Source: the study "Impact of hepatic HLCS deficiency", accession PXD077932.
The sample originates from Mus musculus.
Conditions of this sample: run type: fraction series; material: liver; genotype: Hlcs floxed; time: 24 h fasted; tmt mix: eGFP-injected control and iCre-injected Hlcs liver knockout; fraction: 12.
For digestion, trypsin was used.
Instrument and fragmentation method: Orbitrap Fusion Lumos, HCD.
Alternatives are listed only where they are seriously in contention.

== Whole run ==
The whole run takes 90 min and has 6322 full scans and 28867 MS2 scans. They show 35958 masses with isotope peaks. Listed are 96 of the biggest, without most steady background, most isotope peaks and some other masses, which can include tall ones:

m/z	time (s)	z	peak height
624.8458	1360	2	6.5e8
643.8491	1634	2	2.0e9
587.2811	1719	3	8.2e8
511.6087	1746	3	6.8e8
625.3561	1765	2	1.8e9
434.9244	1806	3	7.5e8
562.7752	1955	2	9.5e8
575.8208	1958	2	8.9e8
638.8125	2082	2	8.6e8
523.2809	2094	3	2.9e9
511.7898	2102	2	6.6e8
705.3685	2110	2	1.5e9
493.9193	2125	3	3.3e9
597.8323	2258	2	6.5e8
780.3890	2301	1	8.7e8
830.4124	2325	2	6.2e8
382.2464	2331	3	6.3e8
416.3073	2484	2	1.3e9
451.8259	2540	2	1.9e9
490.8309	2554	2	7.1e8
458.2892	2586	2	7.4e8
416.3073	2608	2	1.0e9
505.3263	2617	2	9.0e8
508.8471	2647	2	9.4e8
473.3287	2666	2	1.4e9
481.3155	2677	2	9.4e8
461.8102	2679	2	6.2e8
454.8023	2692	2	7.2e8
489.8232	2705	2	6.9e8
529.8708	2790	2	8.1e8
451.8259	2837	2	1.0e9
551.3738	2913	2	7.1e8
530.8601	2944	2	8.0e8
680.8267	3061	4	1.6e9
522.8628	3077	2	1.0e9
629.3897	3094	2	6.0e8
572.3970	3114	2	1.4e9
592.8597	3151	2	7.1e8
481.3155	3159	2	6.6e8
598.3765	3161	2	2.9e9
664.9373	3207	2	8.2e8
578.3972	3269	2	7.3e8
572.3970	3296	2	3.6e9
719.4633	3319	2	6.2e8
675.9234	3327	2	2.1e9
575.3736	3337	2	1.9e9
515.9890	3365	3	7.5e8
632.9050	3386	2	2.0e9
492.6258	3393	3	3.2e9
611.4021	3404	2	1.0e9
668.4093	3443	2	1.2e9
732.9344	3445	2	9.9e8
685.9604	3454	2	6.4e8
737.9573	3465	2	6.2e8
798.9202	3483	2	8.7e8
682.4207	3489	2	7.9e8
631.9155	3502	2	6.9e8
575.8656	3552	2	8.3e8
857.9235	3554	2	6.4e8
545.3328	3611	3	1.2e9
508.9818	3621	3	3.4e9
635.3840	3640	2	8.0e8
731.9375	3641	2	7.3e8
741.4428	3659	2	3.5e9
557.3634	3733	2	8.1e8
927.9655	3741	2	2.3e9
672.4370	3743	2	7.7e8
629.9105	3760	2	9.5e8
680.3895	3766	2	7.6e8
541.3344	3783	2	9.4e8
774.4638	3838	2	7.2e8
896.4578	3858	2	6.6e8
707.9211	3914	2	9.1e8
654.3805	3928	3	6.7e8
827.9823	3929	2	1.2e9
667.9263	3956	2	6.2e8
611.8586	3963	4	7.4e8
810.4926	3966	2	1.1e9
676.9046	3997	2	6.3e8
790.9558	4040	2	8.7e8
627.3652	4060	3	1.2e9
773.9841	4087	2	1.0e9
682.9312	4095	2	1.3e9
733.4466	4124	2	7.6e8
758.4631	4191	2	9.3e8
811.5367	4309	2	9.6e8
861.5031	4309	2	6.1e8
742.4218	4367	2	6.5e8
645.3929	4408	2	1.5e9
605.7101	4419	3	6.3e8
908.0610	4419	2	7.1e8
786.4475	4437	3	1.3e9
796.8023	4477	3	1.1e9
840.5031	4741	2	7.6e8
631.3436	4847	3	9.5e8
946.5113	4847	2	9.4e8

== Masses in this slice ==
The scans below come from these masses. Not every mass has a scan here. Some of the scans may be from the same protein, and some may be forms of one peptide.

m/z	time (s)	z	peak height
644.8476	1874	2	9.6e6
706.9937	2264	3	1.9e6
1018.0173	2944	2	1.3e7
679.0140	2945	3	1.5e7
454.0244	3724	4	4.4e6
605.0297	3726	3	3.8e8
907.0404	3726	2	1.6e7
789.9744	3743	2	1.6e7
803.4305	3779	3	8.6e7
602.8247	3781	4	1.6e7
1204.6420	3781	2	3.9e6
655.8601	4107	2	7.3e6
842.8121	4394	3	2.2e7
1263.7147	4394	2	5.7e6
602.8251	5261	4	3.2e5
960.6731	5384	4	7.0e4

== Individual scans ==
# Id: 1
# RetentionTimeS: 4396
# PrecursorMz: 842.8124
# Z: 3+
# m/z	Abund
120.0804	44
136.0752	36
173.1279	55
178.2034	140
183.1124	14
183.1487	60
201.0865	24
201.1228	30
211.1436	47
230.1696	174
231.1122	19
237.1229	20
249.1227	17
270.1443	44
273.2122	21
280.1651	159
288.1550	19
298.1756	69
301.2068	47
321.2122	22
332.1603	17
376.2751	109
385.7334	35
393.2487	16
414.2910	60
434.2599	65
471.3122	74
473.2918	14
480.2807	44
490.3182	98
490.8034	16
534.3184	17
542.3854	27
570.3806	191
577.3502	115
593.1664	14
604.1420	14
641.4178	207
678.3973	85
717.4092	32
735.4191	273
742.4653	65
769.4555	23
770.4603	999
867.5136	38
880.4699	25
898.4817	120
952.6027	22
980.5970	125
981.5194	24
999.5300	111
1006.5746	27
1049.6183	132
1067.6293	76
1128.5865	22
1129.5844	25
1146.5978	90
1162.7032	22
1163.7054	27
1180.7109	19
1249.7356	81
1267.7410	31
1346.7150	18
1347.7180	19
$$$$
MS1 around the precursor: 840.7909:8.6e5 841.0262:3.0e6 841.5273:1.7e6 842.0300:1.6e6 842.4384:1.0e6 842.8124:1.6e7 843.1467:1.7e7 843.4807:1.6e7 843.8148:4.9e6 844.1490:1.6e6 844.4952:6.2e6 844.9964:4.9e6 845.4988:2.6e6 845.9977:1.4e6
Proposed peptide: [+229.1629]-AIGVAEPLSISIFTYGTSNK[+229.1629]
Reliability: 99%
Lower-ranked matches: none in contention
Source protein: S-adenosylmethionine synthase isoform type-1 (Mat1a, Q91X83)
What each peak is: y1 (376.2751) | y2 (490.3182) | y3 (577.3502) | y4 (678.3973) | y5 (735.4191) | y6 (898.4817) | y7 (999.5300) | y8 (1146.5978) | y10 (1346.7150) | b1 (301.2068) | b2 (414.2910) | b3 (471.3122) | b4 (570.3806) | b5 (641.4178) | b6 (770.4603) | b7 (867.5136) | b8 (980.5970) | b9 (1067.6293) | b10 (1180.7109) | b11 (1267.7410) | y2-NH3 (473.2918) | y5-H2O (717.4092) | y6-H2O (880.4699) | y7-H2O (981.5194) | y8-H2O (1128.5865) | b9-H2O (1049.6183) | b10-H2O (1162.7032) | b11-H2O (1249.7356) | a1 (273.2122) | a4 (542.3854) | a6 (742.4653) | a8 (952.6027) | LS-CO internal (173.1279) | LS-H2O internal (183.1124) | PL-CO internal (183.1487) | AE internal (201.0865) | LS internal (201.1228) | PL internal (211.1436) | FT-H2O internal (231.1122) | FT internal (249.1227) | SIS-H2O internal (270.1443) | PLS-H2O internal (280.1651) | SIS internal (288.1550) | PLS internal (298.1756) | F immonium (120.0804) | Y immonium (136.0752) | tag ion (230.1696) | y8-H2O M+1 (1129.5844) | b10-H2O M+1 (1163.7054) | y10 M+1 (1347.7180)

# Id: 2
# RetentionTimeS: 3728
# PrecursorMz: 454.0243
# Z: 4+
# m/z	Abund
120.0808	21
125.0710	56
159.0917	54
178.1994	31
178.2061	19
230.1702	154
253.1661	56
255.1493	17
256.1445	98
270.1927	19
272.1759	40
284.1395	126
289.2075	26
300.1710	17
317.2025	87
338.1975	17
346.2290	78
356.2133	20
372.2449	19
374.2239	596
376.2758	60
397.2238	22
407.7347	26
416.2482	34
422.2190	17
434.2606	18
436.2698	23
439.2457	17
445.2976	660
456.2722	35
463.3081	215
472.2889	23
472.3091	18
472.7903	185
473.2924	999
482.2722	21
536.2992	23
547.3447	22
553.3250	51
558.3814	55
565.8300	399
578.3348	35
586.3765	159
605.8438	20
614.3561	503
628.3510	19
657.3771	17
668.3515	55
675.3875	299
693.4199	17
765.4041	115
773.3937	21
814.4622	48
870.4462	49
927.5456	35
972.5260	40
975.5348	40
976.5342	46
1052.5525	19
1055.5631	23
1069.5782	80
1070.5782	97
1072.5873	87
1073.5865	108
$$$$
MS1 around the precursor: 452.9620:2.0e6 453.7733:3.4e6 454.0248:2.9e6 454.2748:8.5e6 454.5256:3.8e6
Proposed peptide: [+229.1629]-SGVLPWLRPDSK[+229.1629]
Reliability: 99%
Lower-ranked matches: none in contention
Source protein: S-adenosylmethionine synthase isoform type-1 (Mat1a, Q91X83)
What each peak is: y1 (376.2758) | y2 (463.3081) | y3 (578.3348) | y4 (675.3875) | y4++ (338.1975) | y5++ (416.2482) | y6++ (472.7903) | y7++ (565.8300) | y8++ (614.3561) | b1 (317.2025) | b2 (374.2239) | b3 (473.2924) | b4 (586.3765) | y4-H2O (657.3771) | y5-NH3 (814.4622) | y5-NH3++ (407.7347) | y6-NH3 (927.5456) | y8-NH3++ (605.8438) | b2-H2O (356.2133) | a1 (289.2075) | a2 (346.2290) | a3 (445.2976) | a4 (558.3814) | PW-CO internal (256.1445) | LR internal (270.1927) | WL-CO internal (272.1759) | PW internal (284.1395) | WL internal (300.1710) | LPW internal (397.2238) | WLR internal (456.2722) | LRPD internal (482.2722) | PWLR internal (553.3250) | PWLRPD internal (765.4041) | W immonium (159.0917) | tag ion (230.1702)

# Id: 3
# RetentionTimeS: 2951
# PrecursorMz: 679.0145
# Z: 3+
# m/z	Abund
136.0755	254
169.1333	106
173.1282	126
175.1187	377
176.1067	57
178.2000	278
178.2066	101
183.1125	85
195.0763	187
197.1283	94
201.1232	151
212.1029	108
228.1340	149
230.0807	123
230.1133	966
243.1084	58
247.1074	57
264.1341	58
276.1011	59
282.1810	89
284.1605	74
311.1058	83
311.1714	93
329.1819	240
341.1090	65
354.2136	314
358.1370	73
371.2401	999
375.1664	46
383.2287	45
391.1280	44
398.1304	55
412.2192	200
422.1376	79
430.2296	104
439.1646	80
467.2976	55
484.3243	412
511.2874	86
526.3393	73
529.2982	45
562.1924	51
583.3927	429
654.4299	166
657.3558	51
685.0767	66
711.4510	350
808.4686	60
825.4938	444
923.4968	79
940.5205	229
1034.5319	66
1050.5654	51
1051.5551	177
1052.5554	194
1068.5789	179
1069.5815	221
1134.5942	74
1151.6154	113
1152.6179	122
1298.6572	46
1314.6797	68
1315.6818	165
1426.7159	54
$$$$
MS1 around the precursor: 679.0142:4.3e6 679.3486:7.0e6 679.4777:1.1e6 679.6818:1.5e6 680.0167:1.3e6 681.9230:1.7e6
Proposed peptide: TQVTVQYM[+15.9949]QDNGAVIPVR
Reliability: 99%
Lower-ranked matches: none in contention
Source protein: S-adenosylmethionine synthase isoform type-1 (Mat1a, Q91X83)
What each peak is: y1 (175.1187) | y3 (371.2401) | y4 (484.3243) | y5 (583.3927) | y6 (654.4299) | y7 (711.4510) | y8 (825.4938) | y9 (940.5205) | y10 (1068.5789) | b2 (230.1133) | b3 (329.1819) | b4 (430.2296) | b5 (529.2982) | b6 (657.3558) | y3-NH3 (354.2136) | y4-NH3 (467.2976) | y8-NH3 (808.4686) | y9-NH3 (923.4968) | y10-H2O (1050.5654) | y10-NH3 (1051.5551) | y11-CH4SO (1151.6154) | y12-CH4SO (1314.6797) | b2-H2O (212.1029) | b3-H2O (311.1714) | b4-H2O (412.2192) | b5-H2O (511.2874) | PV-CO internal (169.1333) | VT-CO internal (173.1282) | VT-H2O internal (183.1125) | PV internal (197.1283) | VT internal (201.1232) | QV internal (228.1340) | NGA internal (243.1084) | M[+15.9949]Q internal (276.1011) | YM[+15.9949] internal (311.1058) | QDN internal (358.1370) | M[+15.9949]QD internal (391.1280) | QYM[+15.9949] internal (439.1646) | Y immonium (136.0755) | y10-NH3 M+1 (1052.5554) | y10 M+1 (1069.5815) | y11-CH4SO M+1 (1152.6179)

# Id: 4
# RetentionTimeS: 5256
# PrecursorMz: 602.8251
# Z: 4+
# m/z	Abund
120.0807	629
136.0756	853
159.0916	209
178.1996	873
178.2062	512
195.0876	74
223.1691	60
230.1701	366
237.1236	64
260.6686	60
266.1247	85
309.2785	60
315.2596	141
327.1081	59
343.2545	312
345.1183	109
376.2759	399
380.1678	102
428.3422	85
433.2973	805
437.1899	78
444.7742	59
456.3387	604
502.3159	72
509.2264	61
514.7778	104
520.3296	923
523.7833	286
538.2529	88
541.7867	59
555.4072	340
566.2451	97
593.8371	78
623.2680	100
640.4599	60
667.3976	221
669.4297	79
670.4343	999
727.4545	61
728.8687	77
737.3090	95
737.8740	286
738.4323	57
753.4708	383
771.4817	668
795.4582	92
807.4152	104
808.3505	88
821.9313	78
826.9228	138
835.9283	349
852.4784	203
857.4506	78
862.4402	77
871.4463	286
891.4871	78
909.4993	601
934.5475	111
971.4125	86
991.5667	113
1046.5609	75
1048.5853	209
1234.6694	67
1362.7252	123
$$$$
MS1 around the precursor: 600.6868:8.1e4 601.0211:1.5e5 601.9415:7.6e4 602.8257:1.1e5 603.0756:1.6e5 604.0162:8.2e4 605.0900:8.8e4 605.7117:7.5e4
Proposed peptide: [+229.1629]-IIVDTYGGWGAHGGGAFSGK[+229.1629]
Reliability: 99%
Lower-ranked matches: none in contention
Source protein: S-adenosylmethionine synthase isoform type-1 (Mat1a, Q91X83) (or a close relative)
What each peak is: y1 (376.2759) | y2 (433.2973) | y3 (520.3296) | y3++ (260.6686) | y4 (667.3976) | y5 (738.4323) | y6 (795.4582) | y7 (852.4784) | y8 (909.4993) | y9 (1046.5609) | y9++ (523.7833) | y14++ (737.8740) | b1 (343.2545) | b2 (456.3387) | b3 (555.4072) | b4 (670.4343) | b5 (771.4817) | b6 (934.5475) | b7 (991.5667) | b8 (1048.5853) | b9 (1234.6694) | b11 (1362.7252) | b14++ (807.4152) | b15++ (835.9283) | b16++ (871.4463) | y3-H2O (502.3159) | y8-H2O (891.4871) | y9-H2O++ (514.7778) | y14-H2O++ (728.8687) | b5-H2O (753.4708) | b15-H2O++ (826.9228) | b16-H2O++ (862.4402) | a1 (315.2596) | a2 (428.3422) | HG internal (195.0876) | GAH internal (266.1247) | F immonium (120.0807) | Y immonium (136.0756) | W immonium (159.0916) | tag ion (230.1701)

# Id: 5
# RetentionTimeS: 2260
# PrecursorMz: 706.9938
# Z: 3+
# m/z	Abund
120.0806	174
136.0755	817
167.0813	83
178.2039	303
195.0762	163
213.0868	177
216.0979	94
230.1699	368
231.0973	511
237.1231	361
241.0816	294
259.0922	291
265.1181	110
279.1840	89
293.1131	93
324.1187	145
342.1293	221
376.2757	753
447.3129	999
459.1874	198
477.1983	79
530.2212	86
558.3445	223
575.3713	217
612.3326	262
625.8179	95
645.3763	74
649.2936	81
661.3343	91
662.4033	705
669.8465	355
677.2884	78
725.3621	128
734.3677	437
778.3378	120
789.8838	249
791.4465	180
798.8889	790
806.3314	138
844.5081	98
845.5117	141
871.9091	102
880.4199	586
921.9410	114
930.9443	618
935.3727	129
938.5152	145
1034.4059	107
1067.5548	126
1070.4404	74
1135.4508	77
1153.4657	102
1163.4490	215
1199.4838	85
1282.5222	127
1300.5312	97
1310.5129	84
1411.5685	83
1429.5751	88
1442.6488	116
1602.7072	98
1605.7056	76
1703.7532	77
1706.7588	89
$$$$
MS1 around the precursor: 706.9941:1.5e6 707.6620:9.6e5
Proposed peptide: EETYEEDREFESQAK[+229.1629]
Reliability: 99%
Lower-ranked matches: none in contention
Source protein: Heterogeneous nuclear ribonucleoprotein L-like (Hnrnpll, Q921F4)
What each peak is: y1 (376.2757) | y2 (447.3129) | y3 (575.3713) | y4 (662.4033) | y5 (791.4465) | y6 (938.5152) | y7 (1067.5548) | y8++ (612.3326) | y9++ (669.8465) | y10++ (734.3677) | y11++ (798.8889) | y12++ (880.4199) | y13++ (930.9443) | b2 (259.0922) | y3-NH3 (558.3445) | y4-NH3 (645.3763) | y9-NH3++ (661.3343) | y10-H2O++ (725.3621) | y11-H2O++ (789.8838) | y12-NH3++ (871.9091) | y13-H2O++ (921.9410) | b2-H2O (241.0816) | b3-H2O (342.1293) | b8-H2O (1034.4059) | b9-H2O (1163.4490) | b10-H2O (1310.5129) | a2 (231.0973) | SQ internal (216.0979) | TY-CO internal (237.1231) | TY internal (265.1181) | YE internal (293.1131) | EEDR internal (530.2212) | F immonium (120.0806) | Y immonium (136.0755) | tag ion (230.1699)

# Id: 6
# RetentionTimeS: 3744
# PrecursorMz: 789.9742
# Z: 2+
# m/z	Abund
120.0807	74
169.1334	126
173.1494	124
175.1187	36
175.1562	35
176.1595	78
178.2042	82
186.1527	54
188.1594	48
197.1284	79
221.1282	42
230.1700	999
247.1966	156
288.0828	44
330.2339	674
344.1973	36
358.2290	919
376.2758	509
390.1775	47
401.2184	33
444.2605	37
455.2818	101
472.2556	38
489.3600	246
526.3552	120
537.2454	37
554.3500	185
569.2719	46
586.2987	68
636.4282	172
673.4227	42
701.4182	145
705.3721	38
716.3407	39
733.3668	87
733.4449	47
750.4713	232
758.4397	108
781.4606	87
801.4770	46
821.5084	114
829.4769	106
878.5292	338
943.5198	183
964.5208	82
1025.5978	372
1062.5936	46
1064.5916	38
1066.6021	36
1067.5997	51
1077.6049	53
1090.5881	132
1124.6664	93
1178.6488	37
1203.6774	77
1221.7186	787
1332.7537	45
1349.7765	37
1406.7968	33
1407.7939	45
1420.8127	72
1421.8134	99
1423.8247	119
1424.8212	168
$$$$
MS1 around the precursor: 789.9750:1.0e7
Proposed peptide: [+229.1629]-QPVFGANFIK[+229.1629]
Reliability: 99%
Lower-ranked matches: none in contention
Source protein: WW domain-binding protein 2 (Wbp2, P97765)
What each peak is: y1 (376.2758) | y2 (489.3600) | y3 (636.4282) | y4 (750.4713) | y5 (821.5084) | y6 (878.5292) | y7 (1025.5978) | y8 (1124.6664) | y9 (1221.7186) | b1 (358.2290) | b2 (455.2818) | b3 (554.3500) | b4 (701.4182) | b5 (758.4397) | b6 (829.4769) | b7 (943.5198) | b8 (1090.5881) | b9 (1203.6774) | y4-NH3 (733.4449) | a1 (330.2339) | a3 (526.3552) | a4 (673.4227) | a6 (801.4770) | a8 (1062.5936) | p-NH3++ (781.4606) | PV-CO internal (169.1334) | PV internal (197.1284) | PVF internal (344.1973) | FGAN internal (390.1775) | PVFG internal (401.2184) | PVFGA internal (472.2556) | PVFGAN internal (586.2987) | F immonium (120.0807) | tag ion (230.1700)

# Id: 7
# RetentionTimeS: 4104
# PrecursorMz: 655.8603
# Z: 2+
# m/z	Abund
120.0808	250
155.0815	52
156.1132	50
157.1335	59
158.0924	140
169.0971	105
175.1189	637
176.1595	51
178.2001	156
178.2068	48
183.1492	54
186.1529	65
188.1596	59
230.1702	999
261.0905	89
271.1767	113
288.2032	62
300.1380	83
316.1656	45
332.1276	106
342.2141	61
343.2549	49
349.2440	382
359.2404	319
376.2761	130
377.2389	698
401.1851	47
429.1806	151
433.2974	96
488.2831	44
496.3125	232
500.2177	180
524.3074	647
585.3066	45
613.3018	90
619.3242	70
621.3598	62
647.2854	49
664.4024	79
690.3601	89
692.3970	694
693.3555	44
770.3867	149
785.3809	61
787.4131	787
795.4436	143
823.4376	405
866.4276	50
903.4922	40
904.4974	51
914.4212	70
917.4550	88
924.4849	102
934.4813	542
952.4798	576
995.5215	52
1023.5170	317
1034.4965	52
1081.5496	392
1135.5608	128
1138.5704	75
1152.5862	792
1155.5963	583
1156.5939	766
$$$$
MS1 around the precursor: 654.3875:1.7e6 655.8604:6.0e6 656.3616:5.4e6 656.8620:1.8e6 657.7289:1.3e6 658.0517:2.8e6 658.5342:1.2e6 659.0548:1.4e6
Proposed peptide: [+229.1629]-FFPAMEALR
Reliability: 99%
Lower-ranked matches: none in contention
Source protein: Trans-1,2-dihydrobenzene-1,2-diol dehydrogenase (Dhdh, Q9DBB8)
What each peak is: y1 (175.1189) | y2 (288.2032) | y3 (359.2404) | y4 (488.2831) | y5 (619.3242) | y6 (690.3601) | y7 (787.4131) | y8 (934.4813) | b1 (377.2389) | b2 (524.3074) | b3 (621.3598) | b4 (692.3970) | b5 (823.4376) | b6 (952.4798) | b7 (1023.5170) | y1-NH3 (158.0924) | y2-NH3 (271.1767) | y3-NH3 (342.2141) | y7-NH3 (770.3867) | y8-NH3 (917.4550) | a1 (349.2440) | a2 (496.3125) | a4 (664.4024) | a5 (795.4436) | a6 (924.4849) | a7 (995.5215) | PA internal (169.0971) | ME internal (261.0905) | PAM internal (300.1380) | FPA internal (316.1656) | AME internal (332.1276) | PAME internal (429.1806) | PAMEA internal (500.2177) | PAMEAL internal (613.3018) | F immonium (120.0808) | tag ion (230.1702)

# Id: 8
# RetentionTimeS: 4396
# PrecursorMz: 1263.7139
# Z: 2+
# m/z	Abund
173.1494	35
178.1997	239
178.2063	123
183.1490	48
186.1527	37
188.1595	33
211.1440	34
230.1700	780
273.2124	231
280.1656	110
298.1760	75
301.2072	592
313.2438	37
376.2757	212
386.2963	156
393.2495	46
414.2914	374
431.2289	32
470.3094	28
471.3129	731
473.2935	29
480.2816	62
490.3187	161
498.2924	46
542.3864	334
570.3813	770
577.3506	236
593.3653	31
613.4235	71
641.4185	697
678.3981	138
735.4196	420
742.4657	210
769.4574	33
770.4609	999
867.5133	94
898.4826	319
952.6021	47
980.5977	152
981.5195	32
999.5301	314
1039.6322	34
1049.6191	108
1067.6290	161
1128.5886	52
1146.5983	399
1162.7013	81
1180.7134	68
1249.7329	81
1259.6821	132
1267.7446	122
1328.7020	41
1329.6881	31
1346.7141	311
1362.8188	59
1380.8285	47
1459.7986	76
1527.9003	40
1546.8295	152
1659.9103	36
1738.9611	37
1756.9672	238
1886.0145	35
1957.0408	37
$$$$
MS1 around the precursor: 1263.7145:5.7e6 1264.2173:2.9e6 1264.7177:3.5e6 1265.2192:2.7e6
The same neutral mass as scan 1, in a different charge state and at about the same time. Shared peaks include that scan's y2, y3, y4, y5, y6, y7, y8 and y10.
Proposed peptide: [+229.1629]-AIGVAEPLSISIFTYGTSNK[+229.1629]
Reliability: 99%
Lower-ranked matches: none in contention
Source protein: S-adenosylmethionine synthase isoform type-1 (Mat1a, Q91X83)
What each peak is: y1 (376.2757) | y2 (490.3187) | y3 (577.3506) | y4 (678.3981) | y5 (735.4196) | y6 (898.4826) | y7 (999.5301) | y8 (1146.5983) | y9 (1259.6821) | y10 (1346.7141) | y11 (1459.7986) | y12 (1546.8295) | y13 (1659.9103) | y14 (1756.9672) | y15 (1886.0145) | y16 (1957.0408) | b1 (301.2072) | b2 (414.2914) | b3 (471.3129) | b4 (570.3813) | b5 (641.4185) | b6 (770.4609) | b7 (867.5133) | b8 (980.5977) | b9 (1067.6290) | b10 (1180.7134) | b11 (1267.7446) | b12 (1380.8285) | b13 (1527.9003) | y2-NH3 (473.2935) | y7-H2O (981.5195) | y8-H2O (1128.5886) | y10-H2O (1328.7020) | y10-NH3 (1329.6881) | y14-H2O (1738.9611) | b9-H2O (1049.6191) | b10-H2O (1162.7013) | b11-H2O (1249.7329) | b12-H2O (1362.8188) | a1 (273.2124) | a2 (386.2963) | a4 (542.3864) | a5 (613.4235) | a6 (742.4657) | a8 (952.6021) | a9 (1039.6322) | PL-CO internal (183.1490) | PL internal (211.1440) | PLS-H2O internal (280.1656) | PLS internal (298.1760) | PLSIS internal (498.2924) | tag ion (230.1700)

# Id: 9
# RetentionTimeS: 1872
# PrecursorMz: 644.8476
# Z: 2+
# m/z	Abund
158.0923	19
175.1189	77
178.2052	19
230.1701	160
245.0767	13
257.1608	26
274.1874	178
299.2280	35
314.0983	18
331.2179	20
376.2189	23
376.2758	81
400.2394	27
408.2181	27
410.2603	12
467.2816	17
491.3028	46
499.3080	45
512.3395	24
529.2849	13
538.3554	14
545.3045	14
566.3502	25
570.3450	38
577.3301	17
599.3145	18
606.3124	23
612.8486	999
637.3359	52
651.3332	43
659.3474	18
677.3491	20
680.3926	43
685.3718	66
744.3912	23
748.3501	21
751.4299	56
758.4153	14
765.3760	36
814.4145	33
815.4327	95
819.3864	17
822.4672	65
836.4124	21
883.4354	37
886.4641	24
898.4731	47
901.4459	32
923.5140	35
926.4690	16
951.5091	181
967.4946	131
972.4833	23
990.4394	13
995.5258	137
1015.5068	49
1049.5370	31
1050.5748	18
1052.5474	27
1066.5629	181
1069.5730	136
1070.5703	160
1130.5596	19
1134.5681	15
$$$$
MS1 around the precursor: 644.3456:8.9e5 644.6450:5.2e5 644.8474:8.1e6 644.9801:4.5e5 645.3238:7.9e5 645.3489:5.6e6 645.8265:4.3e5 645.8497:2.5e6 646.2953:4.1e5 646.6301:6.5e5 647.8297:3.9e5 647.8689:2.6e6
Proposed peptide: [+229.1629]-PM[+15.9949]GVNAAEVR
Reliability: 98%
Lower-ranked matches: none in contention
Source protein: Trans-1,2-dihydrobenzene-1,2-diol dehydrogenase (Dhdh, Q9DBB8)
What each peak is: y1 (175.1189) | y2 (274.1874) | y5 (545.3045) | y6 (659.3474) | y7 (758.4153) | y8++ (408.2181) | b5 (744.3912) | b6 (815.4327) | b7 (886.4641) | b8 (1015.5068) | y1-NH3 (158.0923) | y2-NH3 (257.1608) | y9-CH4SO (898.4731) | b2-CH4SO (410.2603) | b3-CH4SO (467.2816) | b4-CH4SO (566.3502) | b5-CH4SO (680.3926) | b6-CH4SO (751.4299) | b7-CH4SO (822.4672) | b8-CH4SO (951.5091) | b9-CH4SO (1050.5748) | a1 (299.2280) | p-CH4SO++ (612.8486) | tag ion (230.1701)

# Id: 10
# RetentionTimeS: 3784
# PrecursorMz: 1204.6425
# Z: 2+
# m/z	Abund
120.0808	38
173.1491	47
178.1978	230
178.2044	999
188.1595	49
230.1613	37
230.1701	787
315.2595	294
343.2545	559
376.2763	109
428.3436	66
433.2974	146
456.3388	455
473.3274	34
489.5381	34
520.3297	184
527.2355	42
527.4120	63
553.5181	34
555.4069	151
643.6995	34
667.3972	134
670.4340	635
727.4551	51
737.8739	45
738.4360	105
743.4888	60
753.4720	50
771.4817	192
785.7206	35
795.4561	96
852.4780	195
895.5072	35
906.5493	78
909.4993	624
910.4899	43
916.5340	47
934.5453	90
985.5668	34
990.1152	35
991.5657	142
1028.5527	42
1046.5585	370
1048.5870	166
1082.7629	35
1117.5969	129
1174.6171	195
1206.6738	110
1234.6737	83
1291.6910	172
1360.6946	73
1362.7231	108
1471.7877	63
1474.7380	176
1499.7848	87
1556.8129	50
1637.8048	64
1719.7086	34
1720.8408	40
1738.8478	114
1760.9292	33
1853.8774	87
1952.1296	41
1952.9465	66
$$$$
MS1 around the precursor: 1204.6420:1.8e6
The same neutral mass as scan 4, in a different charge state, but 25 min earlier. Recurring here: scan 4's y3, y4, y5, y6, y7, y8, y9 and y14++.
Proposed peptide: [+229.1629]-IIVDTYGGWGAHGGGAFSGK[+229.1629]
Reliability: 99%
Lower-ranked matches: none in contention
Source protein: S-adenosylmethionine synthase isoform type-1 (Mat1a, Q91X83) (or a close relative)
What each peak is: y1 (376.2763) | y2 (433.2974) | y3 (520.3297) | y4 (667.3972) | y5 (738.4360) | y6 (795.4561) | y7 (852.4780) | y8 (909.4993) | y9 (1046.5585) | y10 (1117.5969) | y11 (1174.6171) | y12 (1360.6946) | y14 (1474.7380) | y14++ (737.8739) | y15 (1637.8048) | y16 (1738.8478) | y17 (1853.8774) | y18 (1952.9465) | b1 (343.2545) | b2 (456.3388) | b3 (555.4069) | b4 (670.4340) | b5 (771.4817) | b6 (934.5453) | b7 (991.5657) | b8 (1048.5870) | b9 (1234.6737) | b10 (1291.6910) | b11 (1362.7231) | b12 (1499.7848) | b13 (1556.8129) | y9-H2O (1028.5527) | y16-H2O (1720.8408) | b5-H2O (753.4720) | b6-H2O (916.5340) | a1 (315.2595) | a2 (428.3436) | a3 (527.4120) | a5 (743.4888) | a6 (906.5493) | a9 (1206.6738) | a12 (1471.7877) | F immonium (120.0808) | tag ion (230.1701)

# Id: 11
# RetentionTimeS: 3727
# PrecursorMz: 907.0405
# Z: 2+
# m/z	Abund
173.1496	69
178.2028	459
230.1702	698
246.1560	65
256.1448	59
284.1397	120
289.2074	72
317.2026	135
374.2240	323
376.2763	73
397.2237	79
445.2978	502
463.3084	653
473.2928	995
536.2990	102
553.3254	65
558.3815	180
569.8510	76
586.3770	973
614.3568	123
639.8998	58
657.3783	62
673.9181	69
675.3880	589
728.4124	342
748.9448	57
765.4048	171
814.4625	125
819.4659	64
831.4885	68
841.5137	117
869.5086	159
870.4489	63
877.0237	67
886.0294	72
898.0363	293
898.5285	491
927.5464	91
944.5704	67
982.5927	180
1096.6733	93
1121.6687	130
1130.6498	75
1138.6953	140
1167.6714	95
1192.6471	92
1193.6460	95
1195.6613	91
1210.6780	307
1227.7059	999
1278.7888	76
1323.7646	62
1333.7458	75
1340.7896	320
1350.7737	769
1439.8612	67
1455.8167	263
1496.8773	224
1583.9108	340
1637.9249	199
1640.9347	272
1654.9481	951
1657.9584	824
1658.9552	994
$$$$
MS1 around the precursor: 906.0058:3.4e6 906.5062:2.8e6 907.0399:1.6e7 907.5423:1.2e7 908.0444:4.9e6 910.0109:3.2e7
Same neutral mass as scan 2, at another charge and at about the same time. Shared peaks include scan 2's b1, b2, b3, b4, y1, y2, y4 and y8++.
Proposed peptide: [+229.1629]-SGVLPWLRPDSK[+229.1629]
Reliability: 99%
Lower-ranked matches: none in contention
Source protein: S-adenosylmethionine synthase isoform type-1 (Mat1a, Q91X83)
What each peak is: y1 (376.2763) | y2 (463.3084) | y4 (675.3880) | y5 (831.4885) | y6 (944.5704) | y7 (1130.6498) | y8 (1227.7059) | y8++ (614.3568) | y9 (1340.7896) | y10 (1439.8612) | y11 (1496.8773) | y11++ (748.9448) | b1 (317.2026) | b2 (374.2240) | b3 (473.2928) | b4 (586.3770) | b6 (869.5086) | b7 (982.5927) | b8 (1138.6953) | b8++ (569.8510) | b10 (1350.7737) | y4-H2O (657.3783) | y5-NH3 (814.4625) | y6-NH3 (927.5464) | y8-NH3 (1210.6780) | y9-NH3 (1323.7646) | b8-NH3 (1121.6687) | b10-NH3 (1333.7458) | a1 (289.2074) | a3 (445.2978) | a4 (558.3815) | a6 (841.5137) | p-H2O++ (898.0363) | p-NH3++ (898.5285) | PW-CO internal (256.1448) | PW internal (284.1397) | LPW internal (397.2237) | PWLR internal (553.3254) | PWLRPD internal (765.4048) | tag ion (230.1702)

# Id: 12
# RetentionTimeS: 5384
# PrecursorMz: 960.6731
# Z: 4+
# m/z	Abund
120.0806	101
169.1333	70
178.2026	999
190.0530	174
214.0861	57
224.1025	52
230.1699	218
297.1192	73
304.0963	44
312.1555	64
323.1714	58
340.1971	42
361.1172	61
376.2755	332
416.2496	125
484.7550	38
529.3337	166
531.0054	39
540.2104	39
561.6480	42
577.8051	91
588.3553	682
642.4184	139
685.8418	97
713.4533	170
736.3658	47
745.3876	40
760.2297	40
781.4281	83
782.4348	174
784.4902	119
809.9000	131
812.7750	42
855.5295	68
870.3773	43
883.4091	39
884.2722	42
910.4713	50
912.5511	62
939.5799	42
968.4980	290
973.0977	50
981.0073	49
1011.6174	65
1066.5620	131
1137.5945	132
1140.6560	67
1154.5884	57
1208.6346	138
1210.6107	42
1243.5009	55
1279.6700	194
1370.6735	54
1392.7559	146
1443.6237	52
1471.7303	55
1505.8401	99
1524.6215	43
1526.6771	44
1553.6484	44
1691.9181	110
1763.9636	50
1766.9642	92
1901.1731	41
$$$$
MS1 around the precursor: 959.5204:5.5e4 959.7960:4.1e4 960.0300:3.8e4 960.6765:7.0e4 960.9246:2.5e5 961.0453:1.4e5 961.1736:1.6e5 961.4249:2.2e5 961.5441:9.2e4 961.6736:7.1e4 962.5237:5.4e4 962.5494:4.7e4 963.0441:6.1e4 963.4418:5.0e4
Proposed peptide: [+42.0106]-M[+15.9949]NGPVDGLC[+57.0215]DHSLSEEGAFM[+15.9949]FTSESVGEGHPDK[+229.1629]
Reliability: 90%
Lower-ranked matches: none in contention
Source protein: S-adenosylmethionine synthase isoform type-1 (Mat1a, Q91X83)
What each peak is: y1 (376.2755) | y3 (588.3553) | y5 (782.4348) | y7 (968.4980) | y7++ (484.7550) | y9 (1154.5884) | y9++ (577.8051) | y11 (1370.6735) | y11++ (685.8418) | y12 (1471.7303) | y12++ (736.3658) | y13++ (809.9000) | y14++ (883.4091) | b1 (190.0530) | b2 (304.0963) | b3 (361.1172) | b3-CH4SO (297.1192) | b5-NH3 (540.2104) | b14-NH3 (1524.6215) | PVD internal (312.1555) | F immonium (120.0806) | tag ion (230.1699)

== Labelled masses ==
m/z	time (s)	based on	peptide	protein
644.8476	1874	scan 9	[+229.1629]-PM[+15.9949]GVNAAEVR	Dhdh
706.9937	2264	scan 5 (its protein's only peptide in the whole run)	EETYEEDREFESQAK[+229.1629]	Hnrnpll (rests on one peptide)
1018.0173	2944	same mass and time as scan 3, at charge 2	TQVTVQYM[+15.9949]QDNGAVIPVR	Mat1a
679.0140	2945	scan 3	TQVTVQYM[+15.9949]QDNGAVIPVR	Mat1a
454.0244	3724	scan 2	[+229.1629]-SGVLPWLRPDSK[+229.1629]	Mat1a
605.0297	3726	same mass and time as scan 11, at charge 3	[+229.1629]-SGVLPWLRPDSK[+229.1629]	Mat1a
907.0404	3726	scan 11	[+229.1629]-SGVLPWLRPDSK[+229.1629]	Mat1a
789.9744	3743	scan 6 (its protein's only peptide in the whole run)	[+229.1629]-QPVFGANFIK[+229.1629]	Wbp2 (rests on one peptide)
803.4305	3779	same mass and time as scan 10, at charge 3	[+229.1629]-IIVDTYGGWGAHGGGAFSGK[+229.1629]	Mat1a (or a close relative)
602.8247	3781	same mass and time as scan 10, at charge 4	[+229.1629]-IIVDTYGGWGAHGGGAFSGK[+229.1629]	Mat1a (or a close relative)
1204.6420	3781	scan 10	[+229.1629]-IIVDTYGGWGAHGGGAFSGK[+229.1629]	Mat1a (or a close relative)
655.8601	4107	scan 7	[+229.1629]-FFPAMEALR	Dhdh
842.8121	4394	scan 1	[+229.1629]-AIGVAEPLSISIFTYGTSNK[+229.1629]	Mat1a
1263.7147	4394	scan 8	[+229.1629]-AIGVAEPLSISIFTYGTSNK[+229.1629]	Mat1a
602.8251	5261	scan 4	[+229.1629]-IIVDTYGGWGAHGGGAFSGK[+229.1629]	Mat1a (or a close relative)
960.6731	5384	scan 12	[+42.0106]-M[+15.9949]NGPVDGLC[+57.0215]DHSLSEEGAFM[+15.9949]FTSESVGEGHPDK[+229.1629]	Mat1a

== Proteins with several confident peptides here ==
- Scans 1, 2, 3, 4, 8, 10, 11 and 12: 5 peptides of S-adenosylmethionine synthase isoform type-1 (Mat1a, Q91X83). These scans cover residues 1-33, 171-200, 267-286 and 322-341 of its 396 residues. 1 of the peptides could also come from a close relative.
- Scans 7 and 9: 2 peptides of Trans-1,2-dihydrobenzene-1,2-diol dehydrogenase (Dhdh, Q9DBB8). These scans cover residues 98-107 and 128-136 of its 333 residues.